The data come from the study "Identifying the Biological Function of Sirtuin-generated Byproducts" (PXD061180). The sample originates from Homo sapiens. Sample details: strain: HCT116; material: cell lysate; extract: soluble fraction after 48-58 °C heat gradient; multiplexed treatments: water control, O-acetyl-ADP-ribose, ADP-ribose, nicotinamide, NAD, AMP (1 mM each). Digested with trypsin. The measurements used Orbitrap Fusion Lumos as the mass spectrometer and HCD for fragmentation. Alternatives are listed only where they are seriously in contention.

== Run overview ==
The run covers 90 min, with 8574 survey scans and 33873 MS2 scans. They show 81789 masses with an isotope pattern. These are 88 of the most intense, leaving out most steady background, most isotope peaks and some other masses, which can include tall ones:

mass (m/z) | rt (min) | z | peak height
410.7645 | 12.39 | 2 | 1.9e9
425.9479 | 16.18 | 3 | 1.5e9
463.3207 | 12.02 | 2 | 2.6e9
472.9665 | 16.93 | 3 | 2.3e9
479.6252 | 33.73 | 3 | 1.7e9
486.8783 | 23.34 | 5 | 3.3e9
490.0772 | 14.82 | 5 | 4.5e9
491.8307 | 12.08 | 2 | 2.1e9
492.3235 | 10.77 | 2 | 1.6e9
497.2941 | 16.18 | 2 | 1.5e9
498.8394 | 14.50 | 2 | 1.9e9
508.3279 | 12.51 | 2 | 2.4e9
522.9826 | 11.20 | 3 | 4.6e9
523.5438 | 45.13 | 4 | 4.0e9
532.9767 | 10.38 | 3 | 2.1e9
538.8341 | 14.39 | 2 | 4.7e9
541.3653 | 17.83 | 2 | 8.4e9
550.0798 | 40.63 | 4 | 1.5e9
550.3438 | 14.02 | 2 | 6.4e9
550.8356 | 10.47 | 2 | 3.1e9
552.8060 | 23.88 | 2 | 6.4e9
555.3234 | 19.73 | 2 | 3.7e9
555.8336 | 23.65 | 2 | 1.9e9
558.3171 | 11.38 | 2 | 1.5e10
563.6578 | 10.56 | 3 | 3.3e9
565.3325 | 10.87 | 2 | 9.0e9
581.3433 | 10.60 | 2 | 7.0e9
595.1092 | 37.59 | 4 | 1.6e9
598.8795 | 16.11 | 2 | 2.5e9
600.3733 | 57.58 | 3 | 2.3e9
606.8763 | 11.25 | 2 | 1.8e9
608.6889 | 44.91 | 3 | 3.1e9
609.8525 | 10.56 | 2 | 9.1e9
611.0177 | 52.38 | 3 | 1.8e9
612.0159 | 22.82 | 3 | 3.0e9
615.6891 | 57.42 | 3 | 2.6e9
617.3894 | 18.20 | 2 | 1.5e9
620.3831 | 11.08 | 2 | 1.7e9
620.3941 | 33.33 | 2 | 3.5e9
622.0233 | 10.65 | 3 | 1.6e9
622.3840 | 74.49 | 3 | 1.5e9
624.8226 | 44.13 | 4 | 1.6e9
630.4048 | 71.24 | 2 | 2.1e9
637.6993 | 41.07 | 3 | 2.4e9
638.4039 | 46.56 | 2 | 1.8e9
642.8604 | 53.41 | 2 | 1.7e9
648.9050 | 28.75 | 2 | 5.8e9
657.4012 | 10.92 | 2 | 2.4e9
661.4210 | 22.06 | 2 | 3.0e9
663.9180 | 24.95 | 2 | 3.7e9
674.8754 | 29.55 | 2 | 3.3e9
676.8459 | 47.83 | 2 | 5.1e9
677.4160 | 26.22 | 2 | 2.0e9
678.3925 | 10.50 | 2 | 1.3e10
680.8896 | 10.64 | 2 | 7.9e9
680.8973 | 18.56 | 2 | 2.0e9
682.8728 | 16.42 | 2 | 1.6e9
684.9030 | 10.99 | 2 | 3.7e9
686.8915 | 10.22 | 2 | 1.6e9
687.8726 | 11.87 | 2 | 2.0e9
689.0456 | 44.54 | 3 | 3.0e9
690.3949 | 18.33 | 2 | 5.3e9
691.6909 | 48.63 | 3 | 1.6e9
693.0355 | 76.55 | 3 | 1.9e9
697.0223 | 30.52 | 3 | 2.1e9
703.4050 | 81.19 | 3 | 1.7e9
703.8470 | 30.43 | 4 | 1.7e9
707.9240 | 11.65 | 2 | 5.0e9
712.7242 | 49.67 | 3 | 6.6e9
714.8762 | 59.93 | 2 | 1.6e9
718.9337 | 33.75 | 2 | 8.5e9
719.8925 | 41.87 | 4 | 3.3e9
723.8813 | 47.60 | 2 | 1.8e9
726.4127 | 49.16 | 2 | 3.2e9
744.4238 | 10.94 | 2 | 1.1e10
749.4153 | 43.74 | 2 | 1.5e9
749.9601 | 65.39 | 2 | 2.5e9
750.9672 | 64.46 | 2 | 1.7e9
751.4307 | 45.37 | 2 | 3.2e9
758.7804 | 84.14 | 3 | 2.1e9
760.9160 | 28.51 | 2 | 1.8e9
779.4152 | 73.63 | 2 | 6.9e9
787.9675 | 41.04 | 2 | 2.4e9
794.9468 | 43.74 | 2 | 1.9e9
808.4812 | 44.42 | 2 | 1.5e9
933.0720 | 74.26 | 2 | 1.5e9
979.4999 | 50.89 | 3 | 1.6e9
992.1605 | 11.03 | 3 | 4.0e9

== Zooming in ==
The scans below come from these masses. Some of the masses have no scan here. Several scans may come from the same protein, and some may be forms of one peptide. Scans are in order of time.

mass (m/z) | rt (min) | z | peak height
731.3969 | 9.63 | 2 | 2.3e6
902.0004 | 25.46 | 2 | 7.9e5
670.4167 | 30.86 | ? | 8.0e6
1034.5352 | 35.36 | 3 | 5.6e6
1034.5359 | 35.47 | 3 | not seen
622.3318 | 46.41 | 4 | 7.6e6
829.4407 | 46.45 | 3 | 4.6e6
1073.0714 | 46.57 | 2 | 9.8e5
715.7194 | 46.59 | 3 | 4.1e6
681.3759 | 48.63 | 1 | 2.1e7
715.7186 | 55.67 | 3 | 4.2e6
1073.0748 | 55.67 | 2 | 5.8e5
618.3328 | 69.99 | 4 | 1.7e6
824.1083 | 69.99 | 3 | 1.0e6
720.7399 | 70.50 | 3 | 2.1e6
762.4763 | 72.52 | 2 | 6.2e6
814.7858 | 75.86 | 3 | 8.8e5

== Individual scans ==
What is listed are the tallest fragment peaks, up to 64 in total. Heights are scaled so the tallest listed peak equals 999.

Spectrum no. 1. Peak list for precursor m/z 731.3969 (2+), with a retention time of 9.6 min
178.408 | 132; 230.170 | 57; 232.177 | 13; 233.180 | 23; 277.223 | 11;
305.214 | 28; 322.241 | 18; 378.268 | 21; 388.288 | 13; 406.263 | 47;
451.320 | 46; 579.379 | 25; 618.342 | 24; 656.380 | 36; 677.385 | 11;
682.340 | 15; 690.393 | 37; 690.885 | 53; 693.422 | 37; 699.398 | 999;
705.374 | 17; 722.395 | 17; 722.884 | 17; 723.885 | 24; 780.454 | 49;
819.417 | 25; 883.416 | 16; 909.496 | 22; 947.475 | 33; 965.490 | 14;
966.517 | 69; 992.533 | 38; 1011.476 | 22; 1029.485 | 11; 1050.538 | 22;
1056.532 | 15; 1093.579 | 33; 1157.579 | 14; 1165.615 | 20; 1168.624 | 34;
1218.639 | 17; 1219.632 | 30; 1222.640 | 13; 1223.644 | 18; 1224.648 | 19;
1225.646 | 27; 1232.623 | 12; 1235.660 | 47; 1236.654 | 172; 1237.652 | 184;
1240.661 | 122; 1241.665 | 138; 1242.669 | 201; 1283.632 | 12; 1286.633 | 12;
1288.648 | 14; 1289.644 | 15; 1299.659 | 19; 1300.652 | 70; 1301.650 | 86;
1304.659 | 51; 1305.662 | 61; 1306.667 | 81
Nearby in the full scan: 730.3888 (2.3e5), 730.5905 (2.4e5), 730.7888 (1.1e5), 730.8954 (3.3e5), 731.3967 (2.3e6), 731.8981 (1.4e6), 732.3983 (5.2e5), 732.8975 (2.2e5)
Putative IDs:
1. [TMTpro]-TM[Oxidation]ESNQK[TMTpro] (probable)
Peak labels: 305.21: whole tag, 378.27: a1, 406.26: b1, 451.32: y1, 579.38: y2, 618.34: b3-CH4SO, 682.34: b3, 693.42: y3, 699.40: prec-CH4SO++, 705.37: b4-CH4SO, 722.40: prec-H2O++, 722.88: prec-NH3++, 780.45: y4, 819.42: b5-CH4SO, 883.42: b5, 909.50: y5, 947.48: b6-CH4SO, 992.53: y6-CH4SO, 1011.48: b6, 1056.53: y6

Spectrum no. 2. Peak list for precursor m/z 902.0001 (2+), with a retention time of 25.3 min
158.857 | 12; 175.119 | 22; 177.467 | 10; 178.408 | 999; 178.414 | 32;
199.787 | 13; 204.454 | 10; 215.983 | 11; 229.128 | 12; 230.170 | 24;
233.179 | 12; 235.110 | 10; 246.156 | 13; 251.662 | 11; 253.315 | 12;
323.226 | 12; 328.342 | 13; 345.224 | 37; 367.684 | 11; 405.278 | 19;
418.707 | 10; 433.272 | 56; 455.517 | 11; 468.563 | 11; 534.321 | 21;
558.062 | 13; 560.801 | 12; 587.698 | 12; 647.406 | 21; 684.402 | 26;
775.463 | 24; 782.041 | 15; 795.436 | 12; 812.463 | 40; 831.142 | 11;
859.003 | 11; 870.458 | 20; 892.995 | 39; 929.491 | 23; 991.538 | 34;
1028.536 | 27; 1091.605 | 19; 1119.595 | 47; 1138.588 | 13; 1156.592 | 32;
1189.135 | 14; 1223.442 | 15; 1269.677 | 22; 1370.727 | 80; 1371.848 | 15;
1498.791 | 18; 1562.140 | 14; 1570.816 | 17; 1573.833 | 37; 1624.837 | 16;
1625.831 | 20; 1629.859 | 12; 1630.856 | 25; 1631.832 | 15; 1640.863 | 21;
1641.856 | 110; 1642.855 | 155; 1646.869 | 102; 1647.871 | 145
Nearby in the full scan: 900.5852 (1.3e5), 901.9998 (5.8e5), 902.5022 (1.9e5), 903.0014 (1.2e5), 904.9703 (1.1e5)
Putative IDs:
1. [TMTpro]-QTLQSEQPLQ[Deamidated]VAR (probable)
Peak labels: 175.12: y1, 229.13: y2-NH3, 246.16: y2, 345.22: y3, 405.28: a1, 433.27: b1, 534.32: b2, 647.41: b3, 684.40: y6, 775.46: b4, 795.44: y7-NH3, 812.46: y7, 893.00: prec-H2O++, 991.54: b6, 1028.54: y9, 1091.61: a7, 1119.60: b7, 1138.59: y10-H2O, 1156.59: y10, 1269.68: y11, 1370.73: y12

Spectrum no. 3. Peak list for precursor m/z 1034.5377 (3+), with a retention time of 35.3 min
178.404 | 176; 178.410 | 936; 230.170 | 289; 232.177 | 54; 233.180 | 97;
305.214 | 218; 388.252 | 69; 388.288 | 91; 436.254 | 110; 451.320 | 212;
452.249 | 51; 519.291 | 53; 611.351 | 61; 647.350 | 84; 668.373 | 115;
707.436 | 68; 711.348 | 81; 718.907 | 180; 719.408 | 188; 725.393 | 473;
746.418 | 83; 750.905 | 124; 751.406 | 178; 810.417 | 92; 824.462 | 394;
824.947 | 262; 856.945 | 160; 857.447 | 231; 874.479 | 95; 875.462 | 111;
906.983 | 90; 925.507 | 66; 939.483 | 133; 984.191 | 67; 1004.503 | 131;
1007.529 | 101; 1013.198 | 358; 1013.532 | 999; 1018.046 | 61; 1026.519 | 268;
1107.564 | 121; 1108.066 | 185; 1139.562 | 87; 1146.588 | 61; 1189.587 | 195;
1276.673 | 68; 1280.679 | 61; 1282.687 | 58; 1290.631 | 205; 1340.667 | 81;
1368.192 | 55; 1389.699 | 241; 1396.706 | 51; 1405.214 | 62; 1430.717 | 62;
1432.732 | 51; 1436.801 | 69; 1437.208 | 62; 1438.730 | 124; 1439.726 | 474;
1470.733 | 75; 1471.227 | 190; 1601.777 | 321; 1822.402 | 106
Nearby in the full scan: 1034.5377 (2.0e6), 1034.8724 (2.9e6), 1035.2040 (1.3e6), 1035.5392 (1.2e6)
Putative IDs:
1. [TMTpro]-M[Oxidation]MQVEEK[TMTpro]PDVTYSDVGGC[Carbamidomethyl]K[TMTpro] (likely)
2. [TMTpro]-MM[Oxidation]QVEEK[TMTpro]PDVTYSDVGGC[Carbamidomethyl]K[TMTpro] (unlikely)
The site of the modification is ambiguous.
Peak labels under the best match: 305.21: whole tag, 451.32: y1, 452.25: b1, 519.29: b2-CH4SO, 611.35: y2, 647.35: b3-CH4SO, 668.37: y3, 711.35: b3, 725.39: y4, 746.42: b4-CH4SO, 750.91: b7++, 751.41: b7++ M+1, 810.42: b4, 824.46: y5, 856.95: b9++, 857.45: b9++ M+1, 875.46: b5-CH4SO, 939.48: y6, 1004.50: b6-CH4SO, 1013.20: prec-CH4SO+++, 1013.53: prec-CH4SO+++ M+1, 1026.52: y7, 1139.56: b14++, 1146.59: y15++, 1189.59: y8, 1290.63: y9, 1389.70: y10, 1436.80: b7-CH4SO, 1601.78: y12

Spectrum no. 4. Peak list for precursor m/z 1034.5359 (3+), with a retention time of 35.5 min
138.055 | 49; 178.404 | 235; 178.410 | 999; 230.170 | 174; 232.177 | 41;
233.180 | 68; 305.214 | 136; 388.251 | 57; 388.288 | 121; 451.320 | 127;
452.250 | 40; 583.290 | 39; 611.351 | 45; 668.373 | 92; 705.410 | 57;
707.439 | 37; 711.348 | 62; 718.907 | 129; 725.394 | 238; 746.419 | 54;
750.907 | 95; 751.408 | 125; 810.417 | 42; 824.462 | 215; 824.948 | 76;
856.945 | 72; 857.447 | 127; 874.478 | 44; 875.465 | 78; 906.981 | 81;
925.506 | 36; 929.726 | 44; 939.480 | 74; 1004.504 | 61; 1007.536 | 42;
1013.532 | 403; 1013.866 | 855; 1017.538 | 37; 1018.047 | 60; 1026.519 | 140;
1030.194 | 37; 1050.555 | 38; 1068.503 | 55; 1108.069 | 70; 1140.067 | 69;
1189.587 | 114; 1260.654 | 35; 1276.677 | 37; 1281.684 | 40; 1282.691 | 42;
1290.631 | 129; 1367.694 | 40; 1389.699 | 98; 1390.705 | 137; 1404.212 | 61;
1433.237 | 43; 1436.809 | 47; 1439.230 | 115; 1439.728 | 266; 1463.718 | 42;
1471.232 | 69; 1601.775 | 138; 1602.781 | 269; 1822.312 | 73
Putative IDs:
1. [TMTpro]-M[Oxidation]MQVEEK[TMTpro]PDVTYSDVGGC[Carbamidomethyl]K[TMTpro] (probable)
Peak labels: 305.21: whole tag, 451.32: y1, 452.25: b1, 583.29: b2, 611.35: y2, 668.37: y3, 711.35: b3, 725.39: y4, 746.42: b4-CH4SO, 750.91: b7++, 751.41: b7++ M+1, 810.42: b4, 824.46: y5, 856.95: b9++, 857.45: b9++ M+1, 875.47: b5-CH4SO, 939.48: y6, 1004.50: b6-CH4SO, 1017.54: y13++, 1018.05: y13++ M+1, 1026.52: y7, 1068.50: b6, 1189.59: y8, 1290.63: y9, 1389.70: y10, 1390.71: y10 M+1, 1436.81: b7-CH4SO, 1601.78: y12

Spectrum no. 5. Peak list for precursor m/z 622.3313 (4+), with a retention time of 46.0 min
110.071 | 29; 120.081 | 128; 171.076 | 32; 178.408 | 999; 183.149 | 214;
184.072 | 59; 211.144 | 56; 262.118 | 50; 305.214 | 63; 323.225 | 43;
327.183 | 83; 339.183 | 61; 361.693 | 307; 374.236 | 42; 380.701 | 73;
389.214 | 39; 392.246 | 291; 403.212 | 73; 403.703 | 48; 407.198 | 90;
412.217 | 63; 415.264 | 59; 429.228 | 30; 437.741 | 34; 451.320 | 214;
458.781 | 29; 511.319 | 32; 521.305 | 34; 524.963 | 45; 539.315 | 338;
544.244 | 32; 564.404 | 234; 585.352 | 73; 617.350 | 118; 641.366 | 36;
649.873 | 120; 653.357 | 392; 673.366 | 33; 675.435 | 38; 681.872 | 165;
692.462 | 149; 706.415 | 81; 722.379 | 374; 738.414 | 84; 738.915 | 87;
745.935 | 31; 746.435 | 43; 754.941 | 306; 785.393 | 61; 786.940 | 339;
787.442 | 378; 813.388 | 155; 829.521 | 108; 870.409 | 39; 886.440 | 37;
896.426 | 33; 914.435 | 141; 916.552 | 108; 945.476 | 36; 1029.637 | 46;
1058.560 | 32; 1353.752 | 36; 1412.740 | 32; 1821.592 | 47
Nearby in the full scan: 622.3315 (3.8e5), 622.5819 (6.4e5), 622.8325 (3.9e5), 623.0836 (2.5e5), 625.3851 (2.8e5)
Putative IDs:
1. [TMTpro]-SFNC[Carbamidomethyl]TPIEGM[Oxidation]LSHQLK[TMTpro] (confident)
Peak labels: 110.07: immonium H, 120.08: immonium F, 183.15: int(PI-CO), 211.14: int(PI), 262.12: int(FN), 305.21: whole tag, 392.25: b1, 415.26: y4++, 451.32: y1, 458.78: y5++, 511.32: a2, 521.31: b2-H2O, 524.96: y11+++, 539.32: b2, 544.24: int(PIEGM[Oxidation]), 564.40: y2, 585.35: y8-CH4SO++, 617.35: y8++, 649.87: y9-CH4SO++, 653.36: b3, 675.44: y3-NH3, 681.87: y9++, 692.46: y3, 706.42: y10-CH4SO++, 738.41: y10++, 738.92: y10++ M+1, 754.94: y11-CH4SO++, 785.39: a4, 786.94: y11++, 787.44: y11++ M+1, 813.39: b4, 829.52: y4, 886.44: a5, 896.43: b5-H2O, 914.44: b5, 916.55: y5, 1029.64: y6

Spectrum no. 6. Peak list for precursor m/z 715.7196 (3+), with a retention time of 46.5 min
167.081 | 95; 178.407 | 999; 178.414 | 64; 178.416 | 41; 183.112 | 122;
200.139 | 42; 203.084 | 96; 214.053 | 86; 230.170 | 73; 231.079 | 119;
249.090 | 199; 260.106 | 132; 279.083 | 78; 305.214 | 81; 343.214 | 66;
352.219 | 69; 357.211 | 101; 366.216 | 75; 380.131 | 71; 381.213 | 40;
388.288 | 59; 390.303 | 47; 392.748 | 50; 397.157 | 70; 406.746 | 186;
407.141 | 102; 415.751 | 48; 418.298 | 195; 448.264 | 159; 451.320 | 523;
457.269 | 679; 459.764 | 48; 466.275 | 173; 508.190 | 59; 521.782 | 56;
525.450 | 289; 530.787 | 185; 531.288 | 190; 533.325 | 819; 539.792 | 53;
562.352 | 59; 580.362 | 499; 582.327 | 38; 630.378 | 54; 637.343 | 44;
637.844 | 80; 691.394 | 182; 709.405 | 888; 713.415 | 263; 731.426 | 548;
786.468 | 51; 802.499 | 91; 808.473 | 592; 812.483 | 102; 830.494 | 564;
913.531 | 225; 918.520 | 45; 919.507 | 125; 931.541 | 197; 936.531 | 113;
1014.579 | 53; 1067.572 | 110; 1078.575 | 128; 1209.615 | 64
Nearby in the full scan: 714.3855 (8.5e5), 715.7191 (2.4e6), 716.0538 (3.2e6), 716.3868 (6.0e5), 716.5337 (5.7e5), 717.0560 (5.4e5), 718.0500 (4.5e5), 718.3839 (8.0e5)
Putative IDs:
1. [TMTpro]-IDPTVTM[Oxidation]MQVEEK[TMTpro] (confident)
Peak labels: 231.08: int(TM[Oxidation]-H2O), 249.09: int(TM[Oxidation]), 260.11: int(MQ), 279.08: int(M[Oxidation]M), 305.21: whole tag, 380.13: int(TM[Oxidation]M), 390.30: a1, 407.14: int(M[Oxidation]MQ), 418.30: b1, 451.32: y1, 459.76: y5-H2O++, 508.19: int(TM[Oxidation]MQ), 533.33: b2, 562.35: y2-H2O, 580.36: y2, 630.38: b3, 691.39: y3-H2O, 709.41: y3, 713.42: b4-H2O, 731.43: b4, 802.50: a5, 808.47: y4, 812.48: b5-H2O, 830.49: b5, 913.53: b6-H2O, 918.52: y5-H2O, 919.51: y5-NH3, 931.54: b6, 936.53: y5, 1014.58: b7-CH4SO, 1067.57: y6, 1078.58: b7, 1209.62: b8

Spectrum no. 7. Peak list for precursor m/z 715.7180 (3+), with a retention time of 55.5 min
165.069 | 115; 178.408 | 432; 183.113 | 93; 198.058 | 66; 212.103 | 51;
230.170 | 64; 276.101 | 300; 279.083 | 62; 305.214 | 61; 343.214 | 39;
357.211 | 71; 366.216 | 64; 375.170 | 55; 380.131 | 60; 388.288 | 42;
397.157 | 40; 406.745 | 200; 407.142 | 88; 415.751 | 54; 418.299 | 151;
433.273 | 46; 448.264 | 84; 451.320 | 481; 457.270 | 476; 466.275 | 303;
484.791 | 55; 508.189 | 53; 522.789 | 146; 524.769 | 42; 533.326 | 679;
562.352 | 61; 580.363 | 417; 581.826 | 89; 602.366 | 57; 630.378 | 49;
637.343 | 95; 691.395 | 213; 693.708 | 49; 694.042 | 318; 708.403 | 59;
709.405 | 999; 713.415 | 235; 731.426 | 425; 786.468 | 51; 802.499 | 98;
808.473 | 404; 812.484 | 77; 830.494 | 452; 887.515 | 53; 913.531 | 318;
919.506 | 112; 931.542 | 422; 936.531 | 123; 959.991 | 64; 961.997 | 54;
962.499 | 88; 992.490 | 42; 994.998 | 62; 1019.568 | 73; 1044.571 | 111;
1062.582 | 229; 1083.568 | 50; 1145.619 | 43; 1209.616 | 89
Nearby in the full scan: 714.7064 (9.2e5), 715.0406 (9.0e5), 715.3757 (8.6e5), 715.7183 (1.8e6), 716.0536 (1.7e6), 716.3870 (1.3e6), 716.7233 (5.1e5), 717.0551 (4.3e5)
Same precursor as scan 6, but 9 min later. A modification may sit on another residue here, which would move the fragments between the two sites. Recurring here: scan 6's b5, b6, b8, y1, y2, y3, y4 and y5.
Putative IDs:
1. [TMTpro]-IDPTVTMM[Oxidation]QVEEK[TMTpro] (confident)
Peak labels: 276.10: int(M[Oxidation]Q), 279.08: int(MM[Oxidation]), 305.21: whole tag, 375.17: int(M[Oxidation]QV), 380.13: int(TMM[Oxidation]), 407.14: int(MM[Oxidation]Q), 418.30: b1, 451.32: y1, 508.19: int(TMM[Oxidation]Q), 533.33: b2, 562.35: y2-H2O, 580.36: y2, 630.38: b3, 691.40: y3-H2O, 709.41: y3, 713.42: b4-H2O, 731.43: b4, 802.50: a5, 808.47: y4, 812.48: b5-H2O, 830.49: b5, 913.53: b6-H2O, 919.51: y5-NH3, 931.54: b6, 936.53: y5, 1019.57: y6-CH4SO, 1044.57: b7-H2O, 1062.58: b7, 1083.57: y6, 1145.62: b8-CH4SO, 1209.62: b8

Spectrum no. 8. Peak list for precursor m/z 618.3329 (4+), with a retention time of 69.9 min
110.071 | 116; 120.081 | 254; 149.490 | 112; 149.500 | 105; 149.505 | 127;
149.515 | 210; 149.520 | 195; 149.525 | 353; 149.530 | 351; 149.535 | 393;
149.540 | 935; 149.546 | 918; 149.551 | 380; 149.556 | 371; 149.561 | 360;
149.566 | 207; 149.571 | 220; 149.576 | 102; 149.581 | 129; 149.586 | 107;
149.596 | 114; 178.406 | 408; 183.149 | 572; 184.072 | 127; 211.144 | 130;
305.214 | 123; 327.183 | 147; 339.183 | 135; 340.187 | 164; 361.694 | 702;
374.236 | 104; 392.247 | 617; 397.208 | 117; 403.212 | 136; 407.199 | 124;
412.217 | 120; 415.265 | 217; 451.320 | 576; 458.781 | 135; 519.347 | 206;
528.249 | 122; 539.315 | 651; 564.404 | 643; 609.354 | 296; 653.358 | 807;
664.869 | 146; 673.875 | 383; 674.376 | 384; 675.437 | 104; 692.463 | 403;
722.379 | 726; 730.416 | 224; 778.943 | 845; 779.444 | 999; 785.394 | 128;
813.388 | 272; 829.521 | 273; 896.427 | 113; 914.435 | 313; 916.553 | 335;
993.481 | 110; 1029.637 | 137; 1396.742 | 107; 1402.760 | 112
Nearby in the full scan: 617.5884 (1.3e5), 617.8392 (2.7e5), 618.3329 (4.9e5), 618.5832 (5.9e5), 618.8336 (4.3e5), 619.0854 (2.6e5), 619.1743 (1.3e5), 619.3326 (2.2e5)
Relative to scan 5, the neutral mass is about 15.99 Da lighter. Shared peaks include that scan's y1, y2, y3, y4, y4++, y5, y5++ and y6. Shifted by that mass, divided by the ion's charge: that scan's y8++ to 609.35, y9++ to 673.88, y10++ to 730.42, y11++ to 778.94.
Putative IDs:
1. [TMTpro]-SFNC[Carbamidomethyl]TPIEGMLSHQLK[TMTpro] (confident)
Peak labels: 110.07: immonium H, 120.08: immonium F, 183.15: int(PI-CO), 211.14: int(PI), 305.21: whole tag, 340.19: int(PIE), 392.25: b1, 397.21: int(PIEG), 415.27: y4++, 451.32: y1, 458.78: y5++, 528.25: int(PIEGM), 539.32: b2, 564.40: y2, 609.35: y8++, 653.36: b3, 664.87: y9-H2O++, 673.88: y9++, 674.38: y9++ M+1, 675.44: y3-NH3, 692.46: y3, 730.42: y10++, 778.94: y11++, 779.44: y11++ M+1, 785.39: a4, 813.39: b4, 829.52: y4, 896.43: b5-H2O, 914.44: b5, 916.55: y5, 993.48: b6-H2O, 1029.64: y6

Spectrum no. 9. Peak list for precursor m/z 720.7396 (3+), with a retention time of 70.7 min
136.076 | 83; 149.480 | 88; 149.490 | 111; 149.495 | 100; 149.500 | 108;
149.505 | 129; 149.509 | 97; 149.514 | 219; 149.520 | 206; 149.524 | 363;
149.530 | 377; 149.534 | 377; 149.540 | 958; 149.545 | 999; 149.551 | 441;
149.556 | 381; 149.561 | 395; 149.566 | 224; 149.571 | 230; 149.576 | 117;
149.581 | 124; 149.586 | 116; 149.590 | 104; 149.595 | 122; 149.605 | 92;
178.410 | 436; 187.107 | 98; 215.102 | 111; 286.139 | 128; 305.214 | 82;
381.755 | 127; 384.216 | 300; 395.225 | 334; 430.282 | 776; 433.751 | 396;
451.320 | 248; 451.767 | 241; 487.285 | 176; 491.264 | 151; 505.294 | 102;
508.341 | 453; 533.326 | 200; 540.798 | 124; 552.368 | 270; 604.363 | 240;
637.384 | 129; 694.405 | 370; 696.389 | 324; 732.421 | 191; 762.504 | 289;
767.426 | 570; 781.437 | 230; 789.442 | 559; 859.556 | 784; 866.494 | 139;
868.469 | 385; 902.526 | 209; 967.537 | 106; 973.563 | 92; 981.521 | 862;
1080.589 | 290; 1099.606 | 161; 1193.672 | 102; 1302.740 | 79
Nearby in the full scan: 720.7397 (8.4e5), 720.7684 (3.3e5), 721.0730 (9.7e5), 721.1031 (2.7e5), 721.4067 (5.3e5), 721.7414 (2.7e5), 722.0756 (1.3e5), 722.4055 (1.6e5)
Putative IDs:
1. [TMTpro]-EVYAVDVLVSSGEGK[TMTpro] (confident)
Peak labels: 136.08: immonium Y, 286.14: int(AVD), 305.21: whole tag, 451.32: y1, 508.34: y2, 533.33: b2, 637.38: y3, 694.41: y4, 696.39: b3, 767.43: b4, 781.44: y5, 866.49: b5, 868.47: y6, 967.54: y7, 981.52: b6, 1080.59: b7, 1193.67: b8

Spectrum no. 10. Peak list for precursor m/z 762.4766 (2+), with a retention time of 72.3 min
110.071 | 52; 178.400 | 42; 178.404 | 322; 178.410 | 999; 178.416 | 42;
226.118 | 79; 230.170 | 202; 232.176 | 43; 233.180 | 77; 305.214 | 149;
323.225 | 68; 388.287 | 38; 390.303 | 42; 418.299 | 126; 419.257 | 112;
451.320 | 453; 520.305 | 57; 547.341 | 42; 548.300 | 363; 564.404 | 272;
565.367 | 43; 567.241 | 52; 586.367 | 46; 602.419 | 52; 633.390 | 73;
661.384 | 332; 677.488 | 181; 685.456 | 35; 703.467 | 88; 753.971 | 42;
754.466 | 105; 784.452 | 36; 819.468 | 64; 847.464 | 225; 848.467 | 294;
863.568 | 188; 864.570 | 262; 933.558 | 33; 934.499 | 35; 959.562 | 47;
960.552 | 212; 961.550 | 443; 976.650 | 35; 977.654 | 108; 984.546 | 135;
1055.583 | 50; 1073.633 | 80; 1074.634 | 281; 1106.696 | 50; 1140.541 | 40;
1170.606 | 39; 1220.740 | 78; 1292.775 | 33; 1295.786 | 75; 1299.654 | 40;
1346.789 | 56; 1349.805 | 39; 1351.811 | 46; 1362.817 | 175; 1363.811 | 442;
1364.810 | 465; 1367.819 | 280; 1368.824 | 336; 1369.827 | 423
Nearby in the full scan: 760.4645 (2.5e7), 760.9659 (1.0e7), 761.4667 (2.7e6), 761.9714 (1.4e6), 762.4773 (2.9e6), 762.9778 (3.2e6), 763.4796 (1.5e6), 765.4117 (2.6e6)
Putative IDs:
1. [TMTpro]-NEIWLLK[TMTpro] (confident)
Peak labels: 305.21: whole tag, 419.26: b1, 451.32: y1, 520.31: a2, 548.30: b2, 564.40: y2, 633.39: a3, 661.38: b3, 677.49: y3, 819.47: a4, 847.46: b4, 863.57: y4, 960.55: b5, 976.65: y5, 1073.63: b6

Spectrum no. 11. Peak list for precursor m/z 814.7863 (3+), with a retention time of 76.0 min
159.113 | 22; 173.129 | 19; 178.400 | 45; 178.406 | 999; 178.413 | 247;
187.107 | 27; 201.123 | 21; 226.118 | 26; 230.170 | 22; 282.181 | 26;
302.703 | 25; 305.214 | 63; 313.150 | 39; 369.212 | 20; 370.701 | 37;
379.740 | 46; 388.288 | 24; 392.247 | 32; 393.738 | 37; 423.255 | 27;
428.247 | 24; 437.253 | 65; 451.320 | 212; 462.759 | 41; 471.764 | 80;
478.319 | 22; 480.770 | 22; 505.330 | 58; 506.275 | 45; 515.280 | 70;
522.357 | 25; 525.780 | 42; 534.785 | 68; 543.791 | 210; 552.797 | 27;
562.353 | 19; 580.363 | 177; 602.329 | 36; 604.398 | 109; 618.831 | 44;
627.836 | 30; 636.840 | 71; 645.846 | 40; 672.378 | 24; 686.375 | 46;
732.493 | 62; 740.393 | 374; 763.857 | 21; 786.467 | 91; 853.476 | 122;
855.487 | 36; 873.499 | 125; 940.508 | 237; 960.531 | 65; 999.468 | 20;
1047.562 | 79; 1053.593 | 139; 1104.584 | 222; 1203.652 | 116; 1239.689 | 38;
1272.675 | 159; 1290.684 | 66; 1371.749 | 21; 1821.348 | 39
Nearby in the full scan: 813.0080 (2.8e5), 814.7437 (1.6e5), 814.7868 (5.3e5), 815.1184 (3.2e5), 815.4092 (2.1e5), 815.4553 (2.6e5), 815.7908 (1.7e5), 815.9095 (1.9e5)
Putative IDs:
1. [TMTpro]-SLVE[Dehydrated]ASSSGVSVLSLC[Carbamidomethyl]EK[TMTpro] (probable)
Peak labels: 159.11: int(VS-CO), 173.13: int(LS-CO), 187.11: int(VS), 201.12: int(LS), 305.21: whole tag, 370.70: y3++, 392.25: b1, 451.32: y1, 505.33: b2, 562.35: y2-H2O, 580.36: y2, 604.40: b3, 740.39: y3, 786.47: b5, 853.48: y4, 855.49: b6-H2O, 873.50: b6, 940.51: y5, 960.53: b7, 1047.56: b8, 1053.59: y6, 1104.58: b9, 1203.65: b10, 1239.69: y8, 1272.68: b11-H2O, 1290.68: b11, 1371.75: b12-H2O

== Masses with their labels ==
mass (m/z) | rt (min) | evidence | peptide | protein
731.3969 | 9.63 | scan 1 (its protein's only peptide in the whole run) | [TMTpro]-TM[Oxidation]ESNQK[TMTpro] | EFCAB14 (rests on one peptide)
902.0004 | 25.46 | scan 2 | [TMTpro]-QTLQSEQPLQ[Deamidated]VAR | PSMC2
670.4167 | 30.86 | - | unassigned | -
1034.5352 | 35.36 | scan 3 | [TMTpro]-M[Oxidation]MQVEEK[TMTpro]PDVTYSDVGGC[Carbamidomethyl]K[TMTpro] (site uncertain) | PSMC2
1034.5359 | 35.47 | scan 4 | [TMTpro]-M[Oxidation]MQVEEK[TMTpro]PDVTYSDVGGC[Carbamidomethyl]K[TMTpro] | PSMC2
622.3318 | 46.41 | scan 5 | [TMTpro]-SFNC[Carbamidomethyl]TPIEGM[Oxidation]LSHQLK[TMTpro] | PA2G4
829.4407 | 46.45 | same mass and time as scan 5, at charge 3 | [TMTpro]-SFNC[Carbamidomethyl]TPIEGM[Oxidation]LSHQLK[TMTpro] | PA2G4
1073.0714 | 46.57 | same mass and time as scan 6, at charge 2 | [TMTpro]-IDPTVTM[Oxidation]MQVEEK[TMTpro] | PSMC2
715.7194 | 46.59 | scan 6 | [TMTpro]-IDPTVTM[Oxidation]MQVEEK[TMTpro] | PSMC2
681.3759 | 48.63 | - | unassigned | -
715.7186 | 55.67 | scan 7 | [TMTpro]-IDPTVTMM[Oxidation]QVEEK[TMTpro] | PSMC2
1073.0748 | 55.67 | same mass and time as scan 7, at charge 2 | [TMTpro]-IDPTVTMM[Oxidation]QVEEK[TMTpro] | PSMC2
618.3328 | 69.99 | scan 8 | [TMTpro]-SFNC[Carbamidomethyl]TPIEGMLSHQLK[TMTpro] | PA2G4
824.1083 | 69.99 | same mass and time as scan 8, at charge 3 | [TMTpro]-SFNC[Carbamidomethyl]TPIEGMLSHQLK[TMTpro] | PA2G4
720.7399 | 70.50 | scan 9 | [TMTpro]-EVYAVDVLVSSGEGK[TMTpro] | PA2G4
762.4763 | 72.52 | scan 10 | [TMTpro]-NEIWLLK[TMTpro] | HEBP1
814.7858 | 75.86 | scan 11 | [TMTpro]-SLVE[Dehydrated]ASSSGVSVLSLC[Carbamidomethyl]EK[TMTpro] | PA2G4

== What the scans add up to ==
- Scans 2, 3, 4, 6 and 7: 3 peptides of 26S proteasome regulatory subunit 7 (PSMC2, P35998). These scans cover residues 85-97 and 157-181 of its 433 residues.
- Scans 5, 8, 9 and 11: 3 peptides of Proliferation-associated protein 2G4 (PA2G4, Q9UQ80). These scans cover residues 34-51, 176-191 and 222-236 of its 394 residues.